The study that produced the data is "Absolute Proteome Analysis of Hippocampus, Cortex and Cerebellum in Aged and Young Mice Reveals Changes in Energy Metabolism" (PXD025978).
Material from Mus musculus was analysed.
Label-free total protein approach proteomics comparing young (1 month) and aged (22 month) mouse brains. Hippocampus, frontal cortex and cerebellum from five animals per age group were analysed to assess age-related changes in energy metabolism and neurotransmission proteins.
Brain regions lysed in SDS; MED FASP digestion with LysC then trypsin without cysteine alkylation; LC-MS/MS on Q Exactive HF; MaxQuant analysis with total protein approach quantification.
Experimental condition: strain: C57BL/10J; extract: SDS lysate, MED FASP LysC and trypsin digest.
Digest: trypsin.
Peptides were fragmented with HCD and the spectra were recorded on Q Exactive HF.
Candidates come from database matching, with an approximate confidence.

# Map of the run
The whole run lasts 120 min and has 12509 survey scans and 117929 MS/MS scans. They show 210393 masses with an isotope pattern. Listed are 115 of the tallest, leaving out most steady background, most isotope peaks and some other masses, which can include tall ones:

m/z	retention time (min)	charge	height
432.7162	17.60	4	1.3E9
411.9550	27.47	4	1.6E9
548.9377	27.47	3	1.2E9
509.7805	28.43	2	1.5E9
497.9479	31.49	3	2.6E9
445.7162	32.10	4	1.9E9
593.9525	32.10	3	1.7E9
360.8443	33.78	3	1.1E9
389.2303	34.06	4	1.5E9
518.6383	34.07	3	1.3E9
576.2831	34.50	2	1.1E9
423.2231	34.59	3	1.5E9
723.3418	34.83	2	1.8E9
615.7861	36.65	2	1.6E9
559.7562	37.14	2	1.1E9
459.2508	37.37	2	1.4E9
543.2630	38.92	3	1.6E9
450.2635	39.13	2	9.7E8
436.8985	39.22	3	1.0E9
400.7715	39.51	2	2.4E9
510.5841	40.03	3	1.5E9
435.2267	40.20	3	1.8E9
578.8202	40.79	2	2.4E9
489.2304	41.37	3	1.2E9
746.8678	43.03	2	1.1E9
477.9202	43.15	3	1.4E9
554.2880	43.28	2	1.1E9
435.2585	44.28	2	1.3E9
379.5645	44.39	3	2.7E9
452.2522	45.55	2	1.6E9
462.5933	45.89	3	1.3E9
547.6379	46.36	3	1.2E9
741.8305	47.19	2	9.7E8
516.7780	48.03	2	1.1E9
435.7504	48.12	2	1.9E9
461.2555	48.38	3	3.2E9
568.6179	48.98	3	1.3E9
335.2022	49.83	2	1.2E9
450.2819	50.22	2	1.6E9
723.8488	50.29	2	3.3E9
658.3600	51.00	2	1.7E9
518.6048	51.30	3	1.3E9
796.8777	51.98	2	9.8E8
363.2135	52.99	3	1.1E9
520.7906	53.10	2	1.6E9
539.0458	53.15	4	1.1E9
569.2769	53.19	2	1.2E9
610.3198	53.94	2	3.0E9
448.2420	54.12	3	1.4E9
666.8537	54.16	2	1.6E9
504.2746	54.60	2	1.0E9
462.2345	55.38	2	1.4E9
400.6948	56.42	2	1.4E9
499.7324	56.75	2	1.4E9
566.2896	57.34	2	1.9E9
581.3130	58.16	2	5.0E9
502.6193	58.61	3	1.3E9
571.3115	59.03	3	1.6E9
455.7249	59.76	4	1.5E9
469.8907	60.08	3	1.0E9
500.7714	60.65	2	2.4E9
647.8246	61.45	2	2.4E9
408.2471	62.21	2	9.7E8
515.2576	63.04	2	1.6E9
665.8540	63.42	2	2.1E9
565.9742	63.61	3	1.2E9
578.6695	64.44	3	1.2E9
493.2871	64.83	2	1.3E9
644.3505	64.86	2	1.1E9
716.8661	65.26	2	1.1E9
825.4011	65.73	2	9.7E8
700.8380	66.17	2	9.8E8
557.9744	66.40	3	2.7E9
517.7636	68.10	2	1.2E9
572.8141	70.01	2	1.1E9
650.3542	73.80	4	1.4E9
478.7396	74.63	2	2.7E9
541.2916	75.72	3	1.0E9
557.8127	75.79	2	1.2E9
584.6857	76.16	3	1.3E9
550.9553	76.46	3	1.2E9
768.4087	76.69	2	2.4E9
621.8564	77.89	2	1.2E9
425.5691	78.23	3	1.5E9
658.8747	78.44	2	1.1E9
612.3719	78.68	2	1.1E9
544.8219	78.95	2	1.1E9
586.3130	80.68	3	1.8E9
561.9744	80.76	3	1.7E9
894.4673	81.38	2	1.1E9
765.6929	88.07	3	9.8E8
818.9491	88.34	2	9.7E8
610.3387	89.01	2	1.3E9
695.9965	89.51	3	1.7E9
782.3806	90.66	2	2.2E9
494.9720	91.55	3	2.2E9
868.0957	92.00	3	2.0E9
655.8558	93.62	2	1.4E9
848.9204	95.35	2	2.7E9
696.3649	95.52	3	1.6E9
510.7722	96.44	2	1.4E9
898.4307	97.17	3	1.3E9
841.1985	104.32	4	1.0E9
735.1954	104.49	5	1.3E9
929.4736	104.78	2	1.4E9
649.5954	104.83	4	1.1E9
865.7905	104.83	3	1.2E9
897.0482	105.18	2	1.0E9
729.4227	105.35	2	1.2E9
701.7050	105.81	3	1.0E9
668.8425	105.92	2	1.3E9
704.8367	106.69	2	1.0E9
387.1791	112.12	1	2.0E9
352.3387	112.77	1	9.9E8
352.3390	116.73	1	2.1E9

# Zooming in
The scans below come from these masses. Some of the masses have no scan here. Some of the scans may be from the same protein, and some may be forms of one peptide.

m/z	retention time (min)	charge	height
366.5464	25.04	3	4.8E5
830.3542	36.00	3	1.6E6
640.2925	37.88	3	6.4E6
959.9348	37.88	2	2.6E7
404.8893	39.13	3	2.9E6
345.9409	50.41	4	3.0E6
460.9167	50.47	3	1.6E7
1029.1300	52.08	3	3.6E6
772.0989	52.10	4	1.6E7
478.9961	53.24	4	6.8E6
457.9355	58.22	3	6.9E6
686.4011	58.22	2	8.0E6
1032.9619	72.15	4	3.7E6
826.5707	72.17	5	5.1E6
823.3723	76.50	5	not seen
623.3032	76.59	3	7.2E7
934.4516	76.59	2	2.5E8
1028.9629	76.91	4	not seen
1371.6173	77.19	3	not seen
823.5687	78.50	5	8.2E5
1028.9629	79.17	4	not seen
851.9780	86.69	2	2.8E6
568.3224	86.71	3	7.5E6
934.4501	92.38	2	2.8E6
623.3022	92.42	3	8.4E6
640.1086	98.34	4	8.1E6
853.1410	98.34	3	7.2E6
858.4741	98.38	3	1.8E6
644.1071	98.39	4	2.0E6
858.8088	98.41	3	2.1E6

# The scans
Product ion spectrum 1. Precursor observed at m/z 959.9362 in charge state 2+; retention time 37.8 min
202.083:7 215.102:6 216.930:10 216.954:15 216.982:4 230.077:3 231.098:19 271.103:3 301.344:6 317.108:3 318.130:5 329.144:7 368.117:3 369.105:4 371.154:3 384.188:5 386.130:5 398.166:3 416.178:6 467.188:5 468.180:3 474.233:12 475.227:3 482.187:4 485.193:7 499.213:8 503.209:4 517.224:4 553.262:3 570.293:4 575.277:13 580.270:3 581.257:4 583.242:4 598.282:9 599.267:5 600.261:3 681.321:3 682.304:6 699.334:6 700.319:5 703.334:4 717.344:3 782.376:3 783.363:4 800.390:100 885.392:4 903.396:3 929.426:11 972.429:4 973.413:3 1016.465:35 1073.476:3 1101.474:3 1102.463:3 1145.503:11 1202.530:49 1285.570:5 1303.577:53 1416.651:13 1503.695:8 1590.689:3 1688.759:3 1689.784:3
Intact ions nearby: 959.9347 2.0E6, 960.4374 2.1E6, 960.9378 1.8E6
Interpreted peaks:
202.083	NS internal
215.102	b_2
230.077	DN internal
231.098	y_2
317.108	DNS internal
318.130	y_3
329.144	b_3
398.166	b_4-H2O
416.178	b_4
474.233	y_4
485.193	b_5-H2O
503.209	b_5
575.277	y_5
598.282	b_6-H2O
599.267	b_6-NH3
699.334	b_7-H2O
700.319	b_7-NH3
703.334	y_6
717.344	b_7
782.376	y_7-H2O
783.363	y_7-NH3
800.390	y_7
885.392	b_9-H2O
903.396	b_9
929.426	y_8
972.429	b_10-H2O
973.413	b_10-NH3
1016.465	y_9
1101.474	b_11-H2O
1102.463	b_11-NH3
1145.503	y_10
1202.530	y_11
1285.570	y_12-H2O
1303.577	y_12
1416.651	y_13
1503.695	y_14
1688.759	b_16
Peptide: VDNSSLTGESEPQTRSPD (near certain)
Source protein: Sodium/potassium-transporting ATPase subunit alpha-3 (Atp1a3, Q6PIC6) (or a close relative)

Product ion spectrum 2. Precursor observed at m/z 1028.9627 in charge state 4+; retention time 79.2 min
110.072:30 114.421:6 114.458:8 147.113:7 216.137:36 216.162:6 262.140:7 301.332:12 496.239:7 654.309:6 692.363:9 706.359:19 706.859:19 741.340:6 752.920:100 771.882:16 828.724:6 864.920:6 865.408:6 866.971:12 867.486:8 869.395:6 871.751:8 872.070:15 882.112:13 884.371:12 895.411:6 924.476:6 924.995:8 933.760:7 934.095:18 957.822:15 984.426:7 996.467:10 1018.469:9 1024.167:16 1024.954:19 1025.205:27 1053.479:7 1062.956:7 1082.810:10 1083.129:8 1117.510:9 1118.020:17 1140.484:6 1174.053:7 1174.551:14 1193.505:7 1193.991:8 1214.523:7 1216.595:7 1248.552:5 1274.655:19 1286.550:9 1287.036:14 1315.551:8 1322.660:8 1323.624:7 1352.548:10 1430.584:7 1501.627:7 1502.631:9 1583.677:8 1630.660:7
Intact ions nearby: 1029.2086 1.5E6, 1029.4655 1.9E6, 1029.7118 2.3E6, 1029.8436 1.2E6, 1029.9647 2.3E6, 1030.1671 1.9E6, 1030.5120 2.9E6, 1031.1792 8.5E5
Interpreted peaks:
110.072	Imm-H
147.113	y_1
262.140	y_2
496.239	y_4
654.309	y_6
706.359	b_13^2
706.859	b_13^2 13C
741.340	y_7
771.882	b_14^2
864.920	b_15^2
869.395	y_8
884.371	y_16^2
984.426	y_9
1214.523	y_11
1274.655	b_12
1315.551	y_12
1430.584	y_13
1501.627	y_14
1502.631	y_14 13C
1630.660	y_15
Peptide: TGTLTQNRMTVAHMWFDNQIHEADTTEDQSGTSFDK (very likely)
Source protein: Sodium/potassium-transporting ATPase subunit alpha-3 (Atp1a3, Q6PIC6)

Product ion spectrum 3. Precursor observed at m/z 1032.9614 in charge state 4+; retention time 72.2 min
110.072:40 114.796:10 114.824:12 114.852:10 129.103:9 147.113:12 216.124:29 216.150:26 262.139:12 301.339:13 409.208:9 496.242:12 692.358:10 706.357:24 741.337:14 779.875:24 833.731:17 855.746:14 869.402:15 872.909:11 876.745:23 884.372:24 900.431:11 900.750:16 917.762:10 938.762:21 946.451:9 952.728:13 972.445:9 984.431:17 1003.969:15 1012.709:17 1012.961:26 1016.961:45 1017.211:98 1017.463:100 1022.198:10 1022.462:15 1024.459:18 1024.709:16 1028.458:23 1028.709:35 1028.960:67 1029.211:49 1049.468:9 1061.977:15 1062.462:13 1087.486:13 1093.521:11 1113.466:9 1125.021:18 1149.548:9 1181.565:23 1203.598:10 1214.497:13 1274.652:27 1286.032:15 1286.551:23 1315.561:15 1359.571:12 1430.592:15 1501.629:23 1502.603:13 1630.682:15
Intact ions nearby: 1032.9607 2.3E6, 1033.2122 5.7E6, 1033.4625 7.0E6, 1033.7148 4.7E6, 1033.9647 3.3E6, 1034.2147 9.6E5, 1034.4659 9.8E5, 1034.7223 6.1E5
Relative to scan 2, the neutral mass is about 15.99 Da heavier. The peaks in common include that scan's y_8, y_9, y_11, y_12, y_13, y_14, y_15 and y_16^2. Moved by the same mass, divided by the ion's charge: that scan's b_14^2 to 779.875, b_15^2 to 872.909.
Interpreted peaks:
110.072	Imm-H
129.103	y_1-H2O
147.113	y_1
262.139	y_2
409.208	y_3
496.242	y_4
706.357	b_13^2
741.337	y_7
779.875	b_14^2
833.731	b_21^3
869.402	y_8
872.909	b_15^2
876.745	b_22^3
884.372	y_16^2
900.431	b_23^3
938.762	b_24^3
946.451	b_16^2
972.445	b_25^3
984.431	y_9
1003.969	b_17^2
1016.961	precursor-CH4SO^4
1017.211	precursor-CH4SO^4 13C
1017.463	precursor-CH4SO^4 13C2
1028.458	precursor-H2O^4
1028.709	precursor-NH3^4
1028.960	precursor-NH3^4 13C
1029.211	precursor-NH3^4 13C2
1061.977	y_19^2
1087.486	b_28^3
1113.466	y_10
1125.021	b_19^2
1181.565	b_20^2
1203.598	b_11
1214.497	y_11
1274.652	b_12
1286.032	y_22^2
1315.561	y_12
1359.571	y_23^2
1430.592	y_13
1501.629	y_14
1630.682	y_15
Peptide: TGTLTQNRMTVAHM[Oxidation]WFDNQIHEADTTEDQSGTSFDK (near certain)
Source protein: Sodium/potassium-transporting ATPase subunit alpha-3 (Atp1a3, Q6PIC6)

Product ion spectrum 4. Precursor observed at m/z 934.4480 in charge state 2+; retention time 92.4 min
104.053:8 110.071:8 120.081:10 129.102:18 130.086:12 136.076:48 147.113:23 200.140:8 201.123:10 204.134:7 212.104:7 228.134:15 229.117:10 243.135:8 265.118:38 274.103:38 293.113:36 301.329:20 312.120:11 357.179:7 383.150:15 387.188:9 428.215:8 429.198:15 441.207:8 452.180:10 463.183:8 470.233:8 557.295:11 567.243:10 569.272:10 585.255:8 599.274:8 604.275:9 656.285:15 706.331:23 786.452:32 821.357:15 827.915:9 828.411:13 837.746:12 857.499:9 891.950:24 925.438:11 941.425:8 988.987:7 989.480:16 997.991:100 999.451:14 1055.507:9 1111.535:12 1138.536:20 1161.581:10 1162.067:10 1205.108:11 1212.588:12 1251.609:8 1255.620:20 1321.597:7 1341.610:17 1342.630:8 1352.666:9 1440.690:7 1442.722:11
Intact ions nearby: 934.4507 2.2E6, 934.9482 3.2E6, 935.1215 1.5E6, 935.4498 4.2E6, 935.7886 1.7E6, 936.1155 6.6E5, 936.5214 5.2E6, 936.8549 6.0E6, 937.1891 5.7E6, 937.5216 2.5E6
Interpreted peaks:
129.102	y_1-H2O
130.086	y_1-NH3
147.113	y_1
200.140	a_2
228.134	b_2
357.179	b_3
428.215	b_4
452.180	y_4
925.438	precursor-H2O^2
941.425	y_9
1111.535	y_11
1212.588	y_12
1341.610	y_13
1440.690	y_14
Peptide: NLEAVETLGSTSTICSDK (near certain)
Source protein: Sodium/potassium-transporting ATPase subunit alpha-3 (Atp1a3, Q6PIC6) (or a close relative)

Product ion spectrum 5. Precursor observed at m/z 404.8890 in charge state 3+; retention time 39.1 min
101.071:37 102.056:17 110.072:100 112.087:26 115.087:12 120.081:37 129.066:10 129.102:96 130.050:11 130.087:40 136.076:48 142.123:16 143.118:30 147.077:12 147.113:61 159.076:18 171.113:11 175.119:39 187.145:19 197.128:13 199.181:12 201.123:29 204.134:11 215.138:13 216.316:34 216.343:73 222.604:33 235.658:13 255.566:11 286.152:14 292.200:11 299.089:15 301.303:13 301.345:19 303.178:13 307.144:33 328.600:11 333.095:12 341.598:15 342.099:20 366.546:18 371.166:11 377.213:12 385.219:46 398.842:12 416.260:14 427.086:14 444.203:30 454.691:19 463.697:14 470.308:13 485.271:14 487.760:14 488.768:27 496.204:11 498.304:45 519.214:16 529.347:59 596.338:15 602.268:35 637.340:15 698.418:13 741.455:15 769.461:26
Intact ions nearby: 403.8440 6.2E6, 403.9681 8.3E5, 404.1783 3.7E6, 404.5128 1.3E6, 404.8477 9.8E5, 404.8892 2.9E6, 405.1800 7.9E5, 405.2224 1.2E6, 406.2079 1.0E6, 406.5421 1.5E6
Interpreted peaks:
110.072	Imm-H
112.087	Imm-R-NH3
129.102	y_1-H2O
130.087	y_1-NH3
147.113	y_1
201.123	a_2
222.604	y_4^2
307.144	y_3
366.546	y_10^3
385.219	b_3
444.203	y_4
470.308	a_4
498.304	b_4
602.268	y_6
698.418	b_6
769.461	b_7
Peptide: DLRIISAHGCK (near certain)
Source protein: Sodium/potassium-transporting ATPase subunit alpha-3 (Atp1a3, Q6PIC6)

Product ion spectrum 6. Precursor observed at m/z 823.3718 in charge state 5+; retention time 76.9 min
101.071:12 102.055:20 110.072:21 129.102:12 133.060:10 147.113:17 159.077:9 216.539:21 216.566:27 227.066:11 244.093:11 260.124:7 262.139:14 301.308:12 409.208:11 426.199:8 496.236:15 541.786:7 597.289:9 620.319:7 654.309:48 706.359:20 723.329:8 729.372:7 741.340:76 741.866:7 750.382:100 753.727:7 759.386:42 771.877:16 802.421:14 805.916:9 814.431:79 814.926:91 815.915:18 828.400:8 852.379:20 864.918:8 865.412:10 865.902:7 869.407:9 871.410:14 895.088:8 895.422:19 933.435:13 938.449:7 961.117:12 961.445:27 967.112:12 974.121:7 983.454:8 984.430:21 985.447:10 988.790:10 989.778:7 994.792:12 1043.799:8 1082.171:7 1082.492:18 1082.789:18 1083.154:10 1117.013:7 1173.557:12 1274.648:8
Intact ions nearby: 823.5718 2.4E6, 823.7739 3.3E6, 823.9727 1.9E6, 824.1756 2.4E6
The same neutral mass as scan 2, in a different charge state, but 2 min earlier. Recurring here: scan 2's b_15^2, y_1, y_2, y_4, y_6, y_7, y_8 and y_9.
Interpreted peaks:
101.071	Imm-Q
102.055	Imm-E
110.072	Imm-H
129.102	y_1-H2O
147.113	y_1
159.077	b_2
260.124	b_3
262.139	y_2
409.208	y_3
426.199	y_8-H2O^2
496.236	y_4
597.289	y_5
654.309	y_6
706.359	b_13^2
723.329	y_7-H2O
741.340	y_7
771.877	b_14^2
828.400	b_21^3
852.379	y_8-NH3
864.918	b_15^2
869.407	y_8
871.410	b_22^3
895.088	b_23^3
895.422	b_23^3 13C
933.435	b_24^3
938.449	b_16^2
967.112	b_25^3
984.430	y_9
1043.799	b_27^3
1117.013	b_19^2
1173.557	b_20^2
1274.648	b_12
Peptide: TGTLTQNRMTVAHMWFDNQIHEADTTEDQSGTSFDK (near certain)
Source protein: Sodium/potassium-transporting ATPase subunit alpha-3 (Atp1a3, Q6PIC6)

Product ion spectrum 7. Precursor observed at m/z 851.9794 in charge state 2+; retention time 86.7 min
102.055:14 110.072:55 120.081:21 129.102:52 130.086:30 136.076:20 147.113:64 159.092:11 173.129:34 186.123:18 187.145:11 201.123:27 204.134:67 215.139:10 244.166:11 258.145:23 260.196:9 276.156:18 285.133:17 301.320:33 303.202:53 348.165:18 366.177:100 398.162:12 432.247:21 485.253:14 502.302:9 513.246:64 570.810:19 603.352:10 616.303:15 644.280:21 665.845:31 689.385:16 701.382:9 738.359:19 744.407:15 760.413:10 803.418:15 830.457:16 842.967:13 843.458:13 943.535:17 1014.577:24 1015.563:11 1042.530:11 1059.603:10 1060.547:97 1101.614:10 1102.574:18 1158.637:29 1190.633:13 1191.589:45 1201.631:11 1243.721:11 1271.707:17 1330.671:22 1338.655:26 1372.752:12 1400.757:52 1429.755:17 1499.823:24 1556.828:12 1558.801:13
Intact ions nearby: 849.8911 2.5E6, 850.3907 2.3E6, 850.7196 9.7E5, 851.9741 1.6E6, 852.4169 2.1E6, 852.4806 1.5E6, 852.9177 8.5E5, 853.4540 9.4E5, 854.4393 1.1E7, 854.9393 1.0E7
Interpreted peaks:
102.055	Imm-E
129.102	y_1-H2O
130.086	y_1-NH3
147.113	y_1
173.129	a_2
186.123	y_2-H2O
201.123	b_2
204.134	y_2
258.145	SGL internal
303.202	y_3
432.247	y_4
570.810	b_12-H2O^2
689.385	y_7
760.413	y_8
830.457	b_8
842.967	precursor-H2O^2
843.458	precursor-NH3^2
943.535	b_9
1014.577	b_10
1101.614	b_11
1158.637	b_12
1243.721	a_13
1271.707	b_13
1372.752	a_14
1400.757	b_14
1499.823	b_15
1556.828	b_16
Peptide: TVMGRIATLASGLEVGK (near certain)
Source protein: Sodium/potassium-transporting ATPase subunit alpha-3 (Atp1a3, Q6PIC6)
Likely co-fragmented peptide: DIHFMPCSGLTGANIK (2+), giving y_2 260.196, b_3 366.177, b_4 513.246, y_11 1060.547, y_12 1191.589, y_13 1338.655

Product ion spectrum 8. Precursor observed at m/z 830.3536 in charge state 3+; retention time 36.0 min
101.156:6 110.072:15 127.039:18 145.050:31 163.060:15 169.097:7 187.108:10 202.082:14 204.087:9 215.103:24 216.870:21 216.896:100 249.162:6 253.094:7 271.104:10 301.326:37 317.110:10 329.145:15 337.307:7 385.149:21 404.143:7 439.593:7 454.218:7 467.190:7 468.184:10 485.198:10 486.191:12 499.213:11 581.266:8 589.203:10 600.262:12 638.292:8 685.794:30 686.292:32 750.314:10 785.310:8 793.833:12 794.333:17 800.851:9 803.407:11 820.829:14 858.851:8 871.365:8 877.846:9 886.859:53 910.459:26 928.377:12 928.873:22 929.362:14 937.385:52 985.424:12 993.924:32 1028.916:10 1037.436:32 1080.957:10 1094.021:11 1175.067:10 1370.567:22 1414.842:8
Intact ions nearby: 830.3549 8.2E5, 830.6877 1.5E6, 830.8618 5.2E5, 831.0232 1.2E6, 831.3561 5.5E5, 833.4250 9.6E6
Against scan 1, the neutral mass is about 570.18 Da heavier. Recurring here: that scan's b_2 and b_3. Moved by the same mass: scan 1's y_7 to 1370.567 (y_12 here).
Interpreted peaks:
110.072	Imm-H
187.108	a_2
202.082	NS internal
215.103	b_2
253.094	HD internal
317.110	DNS internal
329.145	b_3
385.149	y_3
404.143	DNSS internal
468.184	y_4-H2O
485.198	b_5-H2O
486.191	y_4
589.203	y_5
685.794	y_12^2
686.292	y_12^2 13C
750.314	y_13^2
785.310	y_14-NH3^2
793.833	y_14^2
794.333	y_14^2 13C
877.846	y_16-H2O^2
886.859	y_16^2
928.377	y_17-H2O^2
928.873	y_17-NH3^2
937.385	y_17^2
985.424	y_18-NH3^2
993.924	y_18^2
1028.916	y_19-NH3^2
1037.436	y_19^2
1080.957	y_20^2
1370.567	y_12
Peptide: VDNSSLTGESEPQTRSPDCTHDN (near certain)
Source protein: Sodium/potassium-transporting ATPase subunit alpha-3 (Atp1a3, Q6PIC6)

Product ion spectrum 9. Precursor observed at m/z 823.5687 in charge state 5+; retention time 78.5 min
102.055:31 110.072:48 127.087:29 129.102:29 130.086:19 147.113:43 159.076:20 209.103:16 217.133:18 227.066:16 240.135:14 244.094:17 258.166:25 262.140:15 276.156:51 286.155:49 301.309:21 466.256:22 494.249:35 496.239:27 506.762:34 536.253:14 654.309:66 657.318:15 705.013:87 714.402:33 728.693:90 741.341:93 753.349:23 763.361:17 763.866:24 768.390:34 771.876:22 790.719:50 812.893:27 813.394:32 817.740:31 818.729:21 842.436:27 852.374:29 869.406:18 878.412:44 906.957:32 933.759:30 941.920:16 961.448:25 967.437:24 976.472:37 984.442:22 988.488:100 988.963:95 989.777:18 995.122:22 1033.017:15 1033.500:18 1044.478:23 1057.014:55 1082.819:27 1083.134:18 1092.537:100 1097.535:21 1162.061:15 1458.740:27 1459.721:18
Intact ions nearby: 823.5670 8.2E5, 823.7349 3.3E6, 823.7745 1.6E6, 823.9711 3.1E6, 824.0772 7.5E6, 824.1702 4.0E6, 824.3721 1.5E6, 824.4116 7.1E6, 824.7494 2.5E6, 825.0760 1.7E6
Interpreted peaks:
102.055	Imm-E
110.072	Imm-H
129.102	y_1-H2O
130.086	y_1-NH3
147.113	y_1
159.076	b_2
262.140	y_2
496.239	y_4
654.309	y_6
741.341	y_7
763.361	b_14-NH3^2
763.866	b_14-NH3^2 13C
771.876	b_14^2
852.374	y_8-NH3
869.406	y_8
933.759	b_24^3
967.437	b_25^3
1044.478	b_18-H2O^2
Peptide: TGTLTQNRMTVAHMWFDN[Deamidated]QIHEADTTEDQSGTSFDK (toss-up); TGTLTQNR[Deamidated]MTVAHMWFDNQIHEADTTEDQSGTSFDK (long shot); TGTLTQNRMTVAHMWFDNQIHEADTTEDQSGTSFDK picked at isotope +1 (long shot); TGTLTQNRMTVAHMWFDNQ[Deamidated]IHEADTTEDQSGTSFDK (long shot)
Source protein: Sodium/potassium-transporting ATPase subunit alpha-3 (Atp1a3, Q6PIC6), if the peptide is right

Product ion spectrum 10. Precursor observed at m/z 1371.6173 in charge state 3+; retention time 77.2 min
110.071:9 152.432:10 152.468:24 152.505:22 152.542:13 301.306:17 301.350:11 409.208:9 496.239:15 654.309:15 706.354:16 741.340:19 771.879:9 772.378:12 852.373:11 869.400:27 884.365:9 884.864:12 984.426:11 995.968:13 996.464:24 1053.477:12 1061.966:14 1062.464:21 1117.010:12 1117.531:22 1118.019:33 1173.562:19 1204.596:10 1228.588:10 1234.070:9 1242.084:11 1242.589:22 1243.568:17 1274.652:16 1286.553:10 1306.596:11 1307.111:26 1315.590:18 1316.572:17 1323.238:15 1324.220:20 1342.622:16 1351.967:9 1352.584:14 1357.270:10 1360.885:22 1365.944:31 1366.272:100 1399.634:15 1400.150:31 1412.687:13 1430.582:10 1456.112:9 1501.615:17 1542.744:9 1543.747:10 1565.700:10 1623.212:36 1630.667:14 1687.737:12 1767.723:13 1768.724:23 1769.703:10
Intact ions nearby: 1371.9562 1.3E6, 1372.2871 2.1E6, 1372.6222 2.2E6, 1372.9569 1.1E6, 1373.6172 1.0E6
The same neutral mass as scan 6, at another charge and at about the same time. The peaks in common include that scan's b_19^2, b_20^2, y_3, y_4, y_6, y_7, y_8 and y_9.
Interpreted peaks:
110.071	Imm-H
409.208	y_3
496.239	y_4
654.309	y_6
706.354	b_13^2
741.340	y_7
771.879	b_14^2
772.378	b_14^2 13C
852.373	y_8-NH3
869.400	y_8
884.365	y_16^2
884.864	y_16^2 13C
984.426	y_9
995.968	b_17^2
996.464	b_17^2 13C
1061.966	y_19^2
1062.464	y_19^2 13C
1117.010	b_19^2
1173.562	b_20^2
1242.084	b_21^2
1242.589	b_21^2 13C
1274.652	b_12
1306.596	b_22^2
1365.944	precursor-NH3^3
1366.272	precursor-NH3^3 13C
1399.634	b_24^2
1430.582	y_13
1501.615	y_14
1542.744	b_14
1543.747	b_14 13C
1630.667	y_15
1767.723	y_16
1768.724	y_16 13C
Peptide: TGTLTQNRMTVAHMWFDNQIHEADTTEDQSGTSFDK (very likely)
Source protein: Sodium/potassium-transporting ATPase subunit alpha-3 (Atp1a3, Q6PIC6)

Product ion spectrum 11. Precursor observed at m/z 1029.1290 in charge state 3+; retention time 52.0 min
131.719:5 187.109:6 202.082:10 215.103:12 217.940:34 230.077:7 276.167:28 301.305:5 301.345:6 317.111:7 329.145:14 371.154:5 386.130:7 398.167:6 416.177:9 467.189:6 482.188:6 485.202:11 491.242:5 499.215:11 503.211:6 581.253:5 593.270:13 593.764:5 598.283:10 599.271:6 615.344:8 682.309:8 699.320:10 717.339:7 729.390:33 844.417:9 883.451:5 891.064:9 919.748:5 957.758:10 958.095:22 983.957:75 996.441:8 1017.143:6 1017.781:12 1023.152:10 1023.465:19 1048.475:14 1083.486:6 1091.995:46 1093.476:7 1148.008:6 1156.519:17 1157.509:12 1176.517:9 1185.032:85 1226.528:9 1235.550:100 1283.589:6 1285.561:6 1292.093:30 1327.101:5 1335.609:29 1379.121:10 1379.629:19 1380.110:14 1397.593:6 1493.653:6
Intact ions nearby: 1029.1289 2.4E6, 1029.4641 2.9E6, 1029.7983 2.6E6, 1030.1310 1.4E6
Against scan 8, the neutral mass is about 596.33 Da heavier. Shared peaks include that scan's b_2 and b_3. Shifted by that mass, divided by the ion's charge: that scan's y_12^2 to 983.957 (y_17^2 here), y_13^2 to 1048.475 (y_18^2 here), y_14^2 to 1091.995 (y_19^2 here), y_16^2 to 1185.032 (y_21^2 here), y_17^2 to 1235.550 (y_22^2 here).
Interpreted peaks:
187.109	a_2
202.082	NS internal
215.103	b_2
230.077	DN internal
276.167	y_2
317.111	DNS internal
329.145	b_3
398.167	b_4-H2O
416.177	b_4
485.202	b_5-H2O
491.242	y_8^2
503.211	b_5
593.270	y_10^2
598.283	b_6-H2O
599.271	b_6-NH3
615.344	y_5
717.339	b_7
729.390	y_6
844.417	y_7
919.748	y_25^3
983.957	y_17^2
1023.465	precursor-NH3^3
1048.475	y_18^2
1083.486	y_19-NH3^2
1091.995	y_19^2
1148.008	y_20-NH3^2
1156.519	y_20^2
1176.517	y_21-NH3^2
1185.032	y_21^2
1235.550	y_22^2
1283.589	y_23-NH3^2
1292.093	y_23^2
1327.101	y_24-NH3^2
1335.609	y_24^2
1379.121	y_25^2
1379.629	y_25^2 13C
1493.653	y_27^2
Peptide: VDNSSLTGESEPQTRSPDCTHDNPLETR (near certain)
Source protein: Sodium/potassium-transporting ATPase subunit alpha-3 (Atp1a3, Q6PIC6)

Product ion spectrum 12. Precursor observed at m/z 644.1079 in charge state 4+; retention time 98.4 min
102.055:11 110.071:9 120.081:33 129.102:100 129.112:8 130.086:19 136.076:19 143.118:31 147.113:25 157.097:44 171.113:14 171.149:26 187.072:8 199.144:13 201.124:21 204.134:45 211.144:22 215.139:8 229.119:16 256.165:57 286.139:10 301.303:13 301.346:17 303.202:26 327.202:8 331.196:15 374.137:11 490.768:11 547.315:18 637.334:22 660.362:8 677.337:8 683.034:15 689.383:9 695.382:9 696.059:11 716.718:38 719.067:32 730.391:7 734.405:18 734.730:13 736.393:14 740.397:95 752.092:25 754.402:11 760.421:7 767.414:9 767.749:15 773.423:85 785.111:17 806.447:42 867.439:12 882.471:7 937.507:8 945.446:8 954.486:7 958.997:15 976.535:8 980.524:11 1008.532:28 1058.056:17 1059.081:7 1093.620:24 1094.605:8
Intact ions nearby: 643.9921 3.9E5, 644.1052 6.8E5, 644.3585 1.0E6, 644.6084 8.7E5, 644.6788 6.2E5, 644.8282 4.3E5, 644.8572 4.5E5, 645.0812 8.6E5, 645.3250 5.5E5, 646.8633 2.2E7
Relative to scan 7, the neutral mass is about 870.46 Da heavier. The peaks in common include scan 7's y_1, y_2, y_3, y_7 and y_8.
Interpreted peaks:
102.055	Imm-E
129.102	a_2
129.112	Imm-R
130.086	y_1-NH3
143.118	VA-CO internal
147.113	y_1
157.097	b_2
171.113	VA internal
171.149	VV-CO internal
199.144	VV internal
201.124	TV internal
204.134	y_2
215.139	TL internal
229.119	EV internal
256.165	b_3
286.139	EVG internal
303.202	y_3
683.034	y_20^3
689.383	y_7
716.718	y_21^3
740.397	y_22^3
760.421	y_8
773.423	y_23^3
806.447	y_24^3
Peptide: GVVVATGDRTVM[Oxidation]GRIATLASGLEVGK (very likely)
Source protein: Sodium/potassium-transporting ATPase subunit alpha-3 (Atp1a3, Q6PIC6)
Likely co-fragmented peptide: THLRDMIILPEM[Oxidation]VGSMVGVYNGK (4+), giving y_6 637.334, y_7 736.393, y_8 867.439, b_9 1093.620

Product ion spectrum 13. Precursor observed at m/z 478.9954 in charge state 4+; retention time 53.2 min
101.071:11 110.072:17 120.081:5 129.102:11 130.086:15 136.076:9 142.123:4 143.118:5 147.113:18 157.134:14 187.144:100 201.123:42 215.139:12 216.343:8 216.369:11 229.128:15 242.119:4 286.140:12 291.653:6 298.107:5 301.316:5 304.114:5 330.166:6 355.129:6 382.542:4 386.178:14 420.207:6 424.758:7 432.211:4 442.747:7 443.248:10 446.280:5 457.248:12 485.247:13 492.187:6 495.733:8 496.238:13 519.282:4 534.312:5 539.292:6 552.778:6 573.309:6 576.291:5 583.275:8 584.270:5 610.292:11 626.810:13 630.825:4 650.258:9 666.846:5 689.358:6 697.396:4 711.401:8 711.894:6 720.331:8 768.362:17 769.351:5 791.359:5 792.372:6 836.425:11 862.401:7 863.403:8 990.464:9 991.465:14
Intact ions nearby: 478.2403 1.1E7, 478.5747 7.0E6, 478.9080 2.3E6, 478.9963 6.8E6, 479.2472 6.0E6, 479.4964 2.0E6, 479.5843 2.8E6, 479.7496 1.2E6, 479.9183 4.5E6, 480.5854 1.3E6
Interpreted peaks:
110.072	Imm-H
129.102	y_1-H2O
130.086	y_1-NH3
147.113	y_1
291.653	b_6^2
298.107	y_2
355.129	y_3
382.542	y_10^3
386.178	b_4
485.247	b_5
492.187	y_4
519.282	b_10^2
539.292	b_16^3
573.309	y_10^2
630.825	y_11^2
650.258	y_6
711.401	b_14^2
768.362	b_8
Peptide: GGDRVPADLRIISAHGC[Trioxidation]K (very likely)
Source protein: Sodium/potassium-transporting ATPase subunit alpha-3 (Atp1a3, Q6PIC6)

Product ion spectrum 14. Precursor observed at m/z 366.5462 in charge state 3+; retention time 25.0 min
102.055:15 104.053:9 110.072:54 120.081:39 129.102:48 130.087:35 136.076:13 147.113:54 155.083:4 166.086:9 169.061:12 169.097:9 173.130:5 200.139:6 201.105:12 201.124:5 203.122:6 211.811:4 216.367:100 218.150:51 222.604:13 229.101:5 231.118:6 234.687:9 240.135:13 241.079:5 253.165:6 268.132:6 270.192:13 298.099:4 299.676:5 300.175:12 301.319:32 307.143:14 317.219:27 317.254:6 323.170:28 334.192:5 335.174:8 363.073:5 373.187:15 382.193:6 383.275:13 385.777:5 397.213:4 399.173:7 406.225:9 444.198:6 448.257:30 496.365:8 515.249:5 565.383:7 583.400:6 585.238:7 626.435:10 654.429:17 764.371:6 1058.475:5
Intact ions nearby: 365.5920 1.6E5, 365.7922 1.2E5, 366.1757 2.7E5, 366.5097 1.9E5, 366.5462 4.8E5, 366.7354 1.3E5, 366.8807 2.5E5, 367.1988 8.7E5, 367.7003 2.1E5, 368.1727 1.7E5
Relative to scan 5, this peptide measures about 115.03 Da lighter. The peaks in common include scan 5's y_1, y_3, y_4 and y_4^2. Moved by the same mass: scan 5's b_3 to 270.192 (b_2 here), b_4 to 383.275 (b_3 here), b_6 to 583.400 (b_5 here), b_7 to 654.429 (b_6 here).
Interpreted peaks:
110.072	Imm-H
129.102	y_1-H2O
130.087	y_1-NH3
147.113	y_1
222.604	y_4^2
253.165	b_2-NH3
270.192	b_2
298.099	HGC internal
307.143	y_3
383.275	b_3
444.198	y_4
496.365	b_4
565.383	b_5-H2O
583.400	b_5
585.238	y_6-NH3
626.435	a_6
654.429	b_6
Peptide: LRIISAHGCK (near certain)
Source protein: Sodium/potassium-transporting ATPase subunit alpha-3 (Atp1a3, Q6PIC6)

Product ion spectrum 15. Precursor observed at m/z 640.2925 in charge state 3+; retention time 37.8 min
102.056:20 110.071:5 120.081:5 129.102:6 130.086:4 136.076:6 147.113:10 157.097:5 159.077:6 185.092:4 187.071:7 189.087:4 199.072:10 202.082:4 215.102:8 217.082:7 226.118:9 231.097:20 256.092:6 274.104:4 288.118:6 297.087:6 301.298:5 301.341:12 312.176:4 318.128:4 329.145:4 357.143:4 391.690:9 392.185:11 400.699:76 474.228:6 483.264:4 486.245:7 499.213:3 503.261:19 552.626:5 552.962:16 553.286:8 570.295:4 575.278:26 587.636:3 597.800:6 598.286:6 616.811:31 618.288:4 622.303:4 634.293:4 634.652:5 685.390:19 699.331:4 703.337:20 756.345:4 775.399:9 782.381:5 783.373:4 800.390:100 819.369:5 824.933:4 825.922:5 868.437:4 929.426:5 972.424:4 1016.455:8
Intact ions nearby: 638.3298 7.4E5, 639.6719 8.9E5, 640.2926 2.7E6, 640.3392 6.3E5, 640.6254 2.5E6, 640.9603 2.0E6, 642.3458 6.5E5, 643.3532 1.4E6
Same neutral mass as scan 1, in a different charge state and at about the same time. The peaks in common include that scan's y_2, y_3, y_4, y_5, y_6, y_7, y_8 and y_9.
Interpreted peaks:
102.056	Imm-E
157.097	SP-CO internal
159.077	TG internal
185.092	SP internal
187.071	GE internal
189.087	ES-CO internal
199.072	ES-H2O internal
202.082	NS internal
215.102	b_2
217.082	ES internal
226.118	PQ internal
231.097	y_2
256.092	GES-H2O internal
274.104	GES internal
288.118	TGE internal
318.128	y_3
329.145	b_3
391.690	y_7-H2O^2
392.185	y_7-NH3^2
400.699	y_7^2
474.228	y_4
483.264	PQTR internal
570.295	PQTRS internal
575.278	y_5
598.286	b_6-H2O
634.293	precursor-H2O^3
699.331	b_7-H2O
703.337	y_6
756.345	b_8-H2O
782.381	y_7-H2O
800.390	y_7
929.426	y_8
972.424	b_10-H2O
1016.455	y_9
Peptide: VDNSSLTGESEPQTRSPD (near certain)
Source protein: Sodium/potassium-transporting ATPase subunit alpha-3 (Atp1a3, Q6PIC6) (or a close relative)

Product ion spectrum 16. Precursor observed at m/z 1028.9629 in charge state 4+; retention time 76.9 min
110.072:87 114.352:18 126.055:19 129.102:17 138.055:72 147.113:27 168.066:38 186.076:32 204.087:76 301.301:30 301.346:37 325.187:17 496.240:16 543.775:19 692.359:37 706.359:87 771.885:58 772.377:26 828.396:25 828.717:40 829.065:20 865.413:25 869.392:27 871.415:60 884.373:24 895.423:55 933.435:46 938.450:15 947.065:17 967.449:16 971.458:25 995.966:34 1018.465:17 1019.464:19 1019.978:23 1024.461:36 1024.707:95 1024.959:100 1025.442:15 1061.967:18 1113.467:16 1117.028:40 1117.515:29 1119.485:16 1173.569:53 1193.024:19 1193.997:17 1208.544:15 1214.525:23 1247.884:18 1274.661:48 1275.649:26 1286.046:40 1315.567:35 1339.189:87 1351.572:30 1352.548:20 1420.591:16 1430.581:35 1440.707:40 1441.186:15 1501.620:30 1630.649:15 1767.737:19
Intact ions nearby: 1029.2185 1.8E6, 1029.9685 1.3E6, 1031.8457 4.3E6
Same neutral mass as scan 6, at another charge and at about the same time. Shared peaks include that scan's b_19^2, b_20^2, b_21^3, b_22^3, b_24^3, y_1, y_4 and y_8.
Interpreted peaks:
110.072	Imm-H
129.102	y_1-H2O
147.113	y_1
496.240	y_4
543.775	b_10-H2O^2
706.359	b_13^2
771.885	b_14^2
828.396	b_21^3
869.392	y_8
871.415	b_22^3
884.373	y_16^2
933.435	b_24^3
938.450	b_16^2
947.065	y_24^3
995.966	b_17^2
1024.461	precursor-H2O^4
1024.707	precursor-NH3^4
1024.959	precursor-NH3^4 13C
1061.967	y_19^2
1113.467	y_10
1117.028	b_19^2
1119.485	y_20^2
1173.569	b_20^2
1193.024	y_21^2
1214.525	y_11
1274.661	b_12
1286.046	y_22^2
1315.567	y_12
1351.572	y_23^2
1430.581	y_13
1441.186	b_25-H2O^2
1501.620	y_14
1630.649	y_15
1767.737	y_16
Peptide: TGTLTQNRMTVAHMWFDNQIHEADTTEDQSGTSFDK (very likely)
Source protein: Sodium/potassium-transporting ATPase subunit alpha-3 (Atp1a3, Q6PIC6)

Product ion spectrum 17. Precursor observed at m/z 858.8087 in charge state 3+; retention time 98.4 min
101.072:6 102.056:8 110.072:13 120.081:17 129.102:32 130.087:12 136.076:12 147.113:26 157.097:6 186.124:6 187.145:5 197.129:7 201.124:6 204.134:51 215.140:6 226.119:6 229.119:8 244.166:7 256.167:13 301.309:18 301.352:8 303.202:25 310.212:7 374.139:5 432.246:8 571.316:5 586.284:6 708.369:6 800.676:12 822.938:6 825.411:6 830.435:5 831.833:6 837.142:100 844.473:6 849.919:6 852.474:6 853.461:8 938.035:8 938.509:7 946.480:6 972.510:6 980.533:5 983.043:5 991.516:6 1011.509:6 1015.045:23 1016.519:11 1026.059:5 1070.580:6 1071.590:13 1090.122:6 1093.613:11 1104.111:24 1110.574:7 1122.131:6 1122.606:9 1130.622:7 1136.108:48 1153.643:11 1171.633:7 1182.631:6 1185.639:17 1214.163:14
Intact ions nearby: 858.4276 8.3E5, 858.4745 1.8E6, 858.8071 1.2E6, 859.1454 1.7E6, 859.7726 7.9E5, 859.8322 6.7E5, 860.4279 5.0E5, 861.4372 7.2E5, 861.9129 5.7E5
Interpreted peaks:
102.056	Imm-E
129.102	a_2
130.087	y_1-NH3
147.113	y_1
157.097	b_2
186.124	y_2-H2O
187.145	TL-CO internal
197.129	TL-H2O internal
201.124	TV internal
204.134	y_2
215.140	TL internal
229.119	EV internal
256.167	b_3
303.202	y_3
432.246	y_4
708.369	b_14^2
837.142	precursor-CH4SO^3
852.474	precursor-H2O^3
938.035	y_18^2
938.509	b_10-H2O
1015.045	b_21^2
1071.590	b_22^2
1136.108	b_23^2
1185.639	b_24^2
1214.163	b_25^2
Peptide: GVVVATGDRTVM[Oxidation]GRIATLASGLEVGK picked at isotope +1 (very likely)
Source protein: Sodium/potassium-transporting ATPase subunit alpha-3 (Atp1a3, Q6PIC6)

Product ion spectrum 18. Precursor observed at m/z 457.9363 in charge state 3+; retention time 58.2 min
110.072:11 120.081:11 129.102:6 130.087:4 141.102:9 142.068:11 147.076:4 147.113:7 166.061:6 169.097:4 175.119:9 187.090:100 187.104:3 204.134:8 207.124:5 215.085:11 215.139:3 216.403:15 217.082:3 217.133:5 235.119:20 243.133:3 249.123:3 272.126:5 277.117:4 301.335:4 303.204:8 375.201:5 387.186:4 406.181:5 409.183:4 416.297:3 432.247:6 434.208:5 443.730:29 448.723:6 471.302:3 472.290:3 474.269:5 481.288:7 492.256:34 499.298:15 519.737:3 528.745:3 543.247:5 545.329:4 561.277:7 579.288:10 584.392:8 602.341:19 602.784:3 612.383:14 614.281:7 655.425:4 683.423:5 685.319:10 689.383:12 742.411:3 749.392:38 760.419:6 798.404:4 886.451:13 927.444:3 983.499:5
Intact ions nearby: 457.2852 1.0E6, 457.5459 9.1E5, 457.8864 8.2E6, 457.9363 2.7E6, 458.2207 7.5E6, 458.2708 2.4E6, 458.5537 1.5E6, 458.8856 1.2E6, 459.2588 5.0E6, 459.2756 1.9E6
Relative to scan 7, the neutral mass is about 331.16 Da lighter. The peaks in common include scan 7's y_1, y_2, y_3, y_4, y_7 and y_8. Shifted by that mass: scan 7's b_8 to 499.298 (b_5 here), b_9 to 612.383 (b_6 here), b_10 to 683.423 (b_7 here).
Interpreted peaks:
129.102	y_1-H2O
130.087	y_1-NH3
147.113	y_1
204.134	y_2
303.204	y_3
432.247	y_4
471.302	a_5
481.288	b_5-H2O
499.298	b_5
545.329	y_5
584.392	a_6
612.383	b_6
655.425	a_7
683.423	b_7
689.383	y_7
742.411	y_8-H2O
760.419	y_8
Peptide: GRIATLASGLEVGK (near certain)
Source protein: Sodium/potassium-transporting ATPase subunit alpha-3 (Atp1a3, Q6PIC6)

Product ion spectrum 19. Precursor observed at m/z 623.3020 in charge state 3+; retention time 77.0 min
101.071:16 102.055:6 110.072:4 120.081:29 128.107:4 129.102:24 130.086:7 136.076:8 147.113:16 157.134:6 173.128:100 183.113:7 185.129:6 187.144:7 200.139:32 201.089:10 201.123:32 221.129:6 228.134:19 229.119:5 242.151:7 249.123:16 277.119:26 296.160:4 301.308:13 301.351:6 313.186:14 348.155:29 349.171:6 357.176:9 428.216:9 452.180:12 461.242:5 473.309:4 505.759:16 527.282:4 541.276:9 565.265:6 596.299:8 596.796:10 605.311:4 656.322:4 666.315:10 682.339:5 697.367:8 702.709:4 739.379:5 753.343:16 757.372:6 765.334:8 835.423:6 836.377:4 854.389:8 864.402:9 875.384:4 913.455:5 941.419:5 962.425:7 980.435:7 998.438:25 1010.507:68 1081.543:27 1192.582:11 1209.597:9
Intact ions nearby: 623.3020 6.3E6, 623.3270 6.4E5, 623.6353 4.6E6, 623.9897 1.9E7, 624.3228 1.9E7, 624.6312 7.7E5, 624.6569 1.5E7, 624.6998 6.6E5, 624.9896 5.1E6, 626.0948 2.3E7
Same neutral mass as scan 4, at another charge, but 15 min earlier. The peaks in common include scan 4's b_2, b_3, b_4, y_1, y_4 and y_9.
Interpreted peaks:
102.055	Imm-E
129.102	y_1-H2O
130.086	y_1-NH3
147.113	y_1
200.139	a_2
228.134	b_2
349.171	y_3
357.176	b_3
428.216	b_4
452.180	y_4
527.282	b_5
565.265	y_5
656.322	b_6
666.315	y_6
753.343	y_7
757.372	b_7
836.377	y_8-H2O
854.389	y_8
941.419	y_9
980.435	y_10-H2O
998.438	y_10
Peptide: NLEAVETLGSTSTICSDK (near certain)
Source protein: Sodium/potassium-transporting ATPase subunit alpha-3 (Atp1a3, Q6PIC6) (or a close relative)

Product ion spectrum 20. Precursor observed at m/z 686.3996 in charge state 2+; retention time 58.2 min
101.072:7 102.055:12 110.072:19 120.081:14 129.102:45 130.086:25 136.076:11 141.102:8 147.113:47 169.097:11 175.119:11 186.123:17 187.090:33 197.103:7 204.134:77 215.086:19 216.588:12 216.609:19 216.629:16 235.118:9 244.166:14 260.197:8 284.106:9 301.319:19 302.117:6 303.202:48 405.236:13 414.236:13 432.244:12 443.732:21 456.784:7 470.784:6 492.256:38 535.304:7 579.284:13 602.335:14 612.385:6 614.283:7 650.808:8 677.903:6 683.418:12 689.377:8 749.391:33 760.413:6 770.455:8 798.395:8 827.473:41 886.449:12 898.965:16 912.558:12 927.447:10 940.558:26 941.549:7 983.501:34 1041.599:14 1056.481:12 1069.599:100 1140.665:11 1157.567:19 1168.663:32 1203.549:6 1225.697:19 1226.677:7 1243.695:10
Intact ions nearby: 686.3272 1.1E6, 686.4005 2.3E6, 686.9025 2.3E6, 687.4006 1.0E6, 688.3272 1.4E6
The same neutral mass as scan 18, at another charge and at about the same time. Shared peaks include scan 18's b_6, b_7, y_1, y_2, y_3, y_4, y_7 and y_8.
Interpreted peaks:
102.055	Imm-E
129.102	y_1-H2O
130.086	y_1-NH3
147.113	y_1
186.123	y_2-H2O
197.103	b_2-NH3
204.134	y_2
303.202	y_3
405.236	b_9-H2O^2
414.236	b_9^2
432.244	y_4
470.784	b_10^2
535.304	b_11^2
612.385	b_6
683.418	b_7
689.377	y_7
760.413	y_8
770.455	b_8
827.473	b_9
912.558	a_10
940.558	b_10
1041.599	a_11
1069.599	b_11
1140.665	y_12-H2O
1168.663	b_12
1225.697	b_13
Peptide: GRIATLASGLEVGK (near certain)
Source protein: Sodium/potassium-transporting ATPase subunit alpha-3 (Atp1a3, Q6PIC6)

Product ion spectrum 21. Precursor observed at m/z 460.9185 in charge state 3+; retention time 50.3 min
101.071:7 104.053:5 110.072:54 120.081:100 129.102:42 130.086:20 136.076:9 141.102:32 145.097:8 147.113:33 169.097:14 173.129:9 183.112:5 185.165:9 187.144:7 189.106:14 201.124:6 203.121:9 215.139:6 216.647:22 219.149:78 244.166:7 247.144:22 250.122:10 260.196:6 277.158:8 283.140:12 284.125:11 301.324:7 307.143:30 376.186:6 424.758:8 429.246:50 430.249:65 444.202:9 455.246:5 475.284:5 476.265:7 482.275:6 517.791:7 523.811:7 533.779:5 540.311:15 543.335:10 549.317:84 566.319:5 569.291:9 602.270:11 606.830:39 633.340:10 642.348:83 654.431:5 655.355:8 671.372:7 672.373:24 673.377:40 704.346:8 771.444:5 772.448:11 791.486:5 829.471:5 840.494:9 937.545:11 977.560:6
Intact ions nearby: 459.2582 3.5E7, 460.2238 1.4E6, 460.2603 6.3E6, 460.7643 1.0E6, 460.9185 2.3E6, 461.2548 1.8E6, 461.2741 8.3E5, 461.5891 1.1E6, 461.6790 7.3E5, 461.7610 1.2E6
Compared with scan 5, this peptide measures about 168.09 Da heavier. Recurring here: that scan's y_1, y_3, y_4 and y_6. Shifted by that mass: that scan's b_7 to 937.545 (b_9 here).
Interpreted peaks:
110.072	Imm-H
129.102	y_1-H2O
130.086	y_1-NH3
141.102	a_2
147.113	y_1
169.097	b_2
173.129	IS-CO internal
183.112	IS-H2O internal
201.124	IS internal
250.122	y_2
277.158	b_5^2
284.125	b_3
307.143	y_3
444.202	y_4
455.246	precursor-NH3^3
540.311	y_10-H2O^2
549.317	y_10^2
566.319	b_11^2
602.270	y_6
606.830	y_11^2
633.340	y_12-H2O^2
642.348	y_12^2
937.545	b_9
Peptide: PADLRIISAHGCK (near certain)
Source protein: Sodium/potassium-transporting ATPase subunit alpha-3 (Atp1a3, Q6PIC6)

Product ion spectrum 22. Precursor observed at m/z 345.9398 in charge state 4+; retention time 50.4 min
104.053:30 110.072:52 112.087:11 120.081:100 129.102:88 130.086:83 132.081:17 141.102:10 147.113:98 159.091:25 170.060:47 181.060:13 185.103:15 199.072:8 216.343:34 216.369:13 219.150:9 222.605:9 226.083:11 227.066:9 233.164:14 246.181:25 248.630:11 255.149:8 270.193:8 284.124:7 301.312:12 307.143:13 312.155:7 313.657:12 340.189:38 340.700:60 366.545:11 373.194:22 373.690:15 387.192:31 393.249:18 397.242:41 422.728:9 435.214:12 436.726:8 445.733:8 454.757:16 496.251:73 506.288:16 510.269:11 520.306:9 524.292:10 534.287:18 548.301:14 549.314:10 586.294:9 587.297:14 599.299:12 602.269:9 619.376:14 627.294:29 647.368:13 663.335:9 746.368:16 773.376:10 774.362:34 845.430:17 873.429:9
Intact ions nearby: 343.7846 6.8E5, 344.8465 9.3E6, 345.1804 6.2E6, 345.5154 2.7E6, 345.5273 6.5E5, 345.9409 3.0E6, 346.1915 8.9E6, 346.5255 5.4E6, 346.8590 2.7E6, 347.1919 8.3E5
Interpreted peaks:
110.072	Imm-H
112.087	Imm-R-NH3
129.102	y_1-H2O
130.086	y_1-NH3
141.102	a_2
147.113	y_1
222.605	y_4^2
284.124	b_3
307.143	y_3
366.545	y_10^3
549.314	y_10^2
602.269	y_6
Peptide: PADLRIISAHGCK (toss-up)
Source protein: Sodium/potassium-transporting ATPase subunit alpha-3 (Atp1a3, Q6PIC6), if the peptide is right

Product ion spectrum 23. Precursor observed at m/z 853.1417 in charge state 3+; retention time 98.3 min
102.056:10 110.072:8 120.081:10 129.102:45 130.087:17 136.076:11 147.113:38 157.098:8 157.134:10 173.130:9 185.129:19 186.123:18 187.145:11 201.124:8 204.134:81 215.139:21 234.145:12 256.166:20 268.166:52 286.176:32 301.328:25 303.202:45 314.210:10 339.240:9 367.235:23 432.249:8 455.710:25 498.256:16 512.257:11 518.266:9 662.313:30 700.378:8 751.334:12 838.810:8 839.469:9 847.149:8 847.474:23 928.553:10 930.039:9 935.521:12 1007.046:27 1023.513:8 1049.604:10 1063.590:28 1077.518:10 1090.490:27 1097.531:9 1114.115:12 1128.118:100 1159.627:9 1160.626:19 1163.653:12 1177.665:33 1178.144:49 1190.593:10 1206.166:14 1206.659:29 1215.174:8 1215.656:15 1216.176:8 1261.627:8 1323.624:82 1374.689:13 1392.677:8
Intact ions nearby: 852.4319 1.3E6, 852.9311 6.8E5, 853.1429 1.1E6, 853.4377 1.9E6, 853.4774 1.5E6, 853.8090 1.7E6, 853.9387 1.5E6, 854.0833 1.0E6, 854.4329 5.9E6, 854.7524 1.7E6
Relative to scan 12, the neutral mass is about 16.00 Da lighter. The peaks in common include that scan's b_2, b_3, y_1, y_2 and y_3.
Interpreted peaks:
102.056	Imm-E
129.102	a_2
130.087	y_1-NH3
147.113	y_1
157.098	b_2
157.134	IA-CO internal
173.130	TV-CO internal
185.129	IA internal
186.123	y_2-H2O
187.145	TL-CO internal
201.124	TV internal
204.134	y_2
215.139	TL internal
256.166	b_3
286.176	y_3-NH3
303.202	y_3
432.249	y_4
700.378	b_14^2
847.149	precursor-H2O^3
847.474	precursor-NH3^3
930.039	y_18^2
1007.046	b_21^2
1063.590	b_22^2
1128.118	b_23^2
1177.665	b_24^2
1206.166	b_25^2
1206.659	b_25^2 13C
Peptide: GVVVATGDRTVMGRIATLASGLEVGK (very likely)
Source protein: Sodium/potassium-transporting ATPase subunit alpha-3 (Atp1a3, Q6PIC6)

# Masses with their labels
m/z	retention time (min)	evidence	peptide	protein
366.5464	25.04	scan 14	LRIISAHGCK	Atp1a3
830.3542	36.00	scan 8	VDNSSLTGESEPQTRSPDCTHDN	Atp1a3
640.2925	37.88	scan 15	VDNSSLTGESEPQTRSPD	Atp1a3 (or a close relative)
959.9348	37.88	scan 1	VDNSSLTGESEPQTRSPD	Atp1a3 (or a close relative)
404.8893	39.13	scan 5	DLRIISAHGCK	Atp1a3
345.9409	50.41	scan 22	PADLRIISAHGCK (only a guess)	Atp1a3, if the peptide is right
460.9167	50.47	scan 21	PADLRIISAHGCK	Atp1a3
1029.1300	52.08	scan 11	VDNSSLTGESEPQTRSPDCTHDNPLETR	Atp1a3
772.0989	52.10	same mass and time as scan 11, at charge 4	VDNSSLTGESEPQTRSPDCTHDNPLETR	Atp1a3
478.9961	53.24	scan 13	GGDRVPADLRIISAHGC[Trioxidation]K	Atp1a3
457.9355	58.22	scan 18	GRIATLASGLEVGK	Atp1a3
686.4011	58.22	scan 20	GRIATLASGLEVGK	Atp1a3
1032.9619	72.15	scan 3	TGTLTQNRMTVAHM[Oxidation]WFDNQIHEADTTEDQSGTSFDK	Atp1a3
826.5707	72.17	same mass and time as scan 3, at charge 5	TGTLTQNRMTVAHM[Oxidation]WFDNQIHEADTTEDQSGTSFDK	Atp1a3
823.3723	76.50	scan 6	TGTLTQNRMTVAHMWFDNQIHEADTTEDQSGTSFDK	Atp1a3
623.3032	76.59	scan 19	NLEAVETLGSTSTICSDK	Atp1a3 (or a close relative)
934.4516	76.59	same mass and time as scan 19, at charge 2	NLEAVETLGSTSTICSDK	Atp1a3 (or a close relative)
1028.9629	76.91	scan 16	TGTLTQNRMTVAHMWFDNQIHEADTTEDQSGTSFDK	Atp1a3
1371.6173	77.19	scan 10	TGTLTQNRMTVAHMWFDNQIHEADTTEDQSGTSFDK	Atp1a3
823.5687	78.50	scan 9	TGTLTQNRMTVAHMWFDN[Deamidated]QIHEADTTEDQSGTSFDK (only a guess)	Atp1a3, if the peptide is right
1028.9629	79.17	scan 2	TGTLTQNRMTVAHMWFDNQIHEADTTEDQSGTSFDK	Atp1a3
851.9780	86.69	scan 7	TVMGRIATLASGLEVGK	Atp1a3
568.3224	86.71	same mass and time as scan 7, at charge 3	TVMGRIATLASGLEVGK	Atp1a3
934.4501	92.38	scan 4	NLEAVETLGSTSTICSDK	Atp1a3 (or a close relative)
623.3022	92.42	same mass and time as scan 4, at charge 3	NLEAVETLGSTSTICSDK	Atp1a3 (or a close relative)
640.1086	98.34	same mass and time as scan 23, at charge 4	GVVVATGDRTVMGRIATLASGLEVGK	Atp1a3
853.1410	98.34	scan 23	GVVVATGDRTVMGRIATLASGLEVGK	Atp1a3
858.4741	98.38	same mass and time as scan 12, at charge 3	GVVVATGDRTVM[Oxidation]GRIATLASGLEVGK	Atp1a3
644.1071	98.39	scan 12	GVVVATGDRTVM[Oxidation]GRIATLASGLEVGK	Atp1a3
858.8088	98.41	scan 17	GVVVATGDRTVM[Oxidation]GRIATLASGLEVGK picked at isotope +1	Atp1a3

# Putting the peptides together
- Scans 1, 2, 3, 4, 5, 6, 7, 8, 10, 11, 12, 13, 14, 15, 16, 17, 18, 19, 20, 21 and 23: 12 peptides of Sodium/potassium-transporting ATPase subunit alpha-3 (Atp1a3, Q6PIC6). These scans cover residues 185-230, 246-271 and 350-403 of its 1013 residues. 2 of the peptides could also come from a close relative. Scans 9 and 22 may belong here too.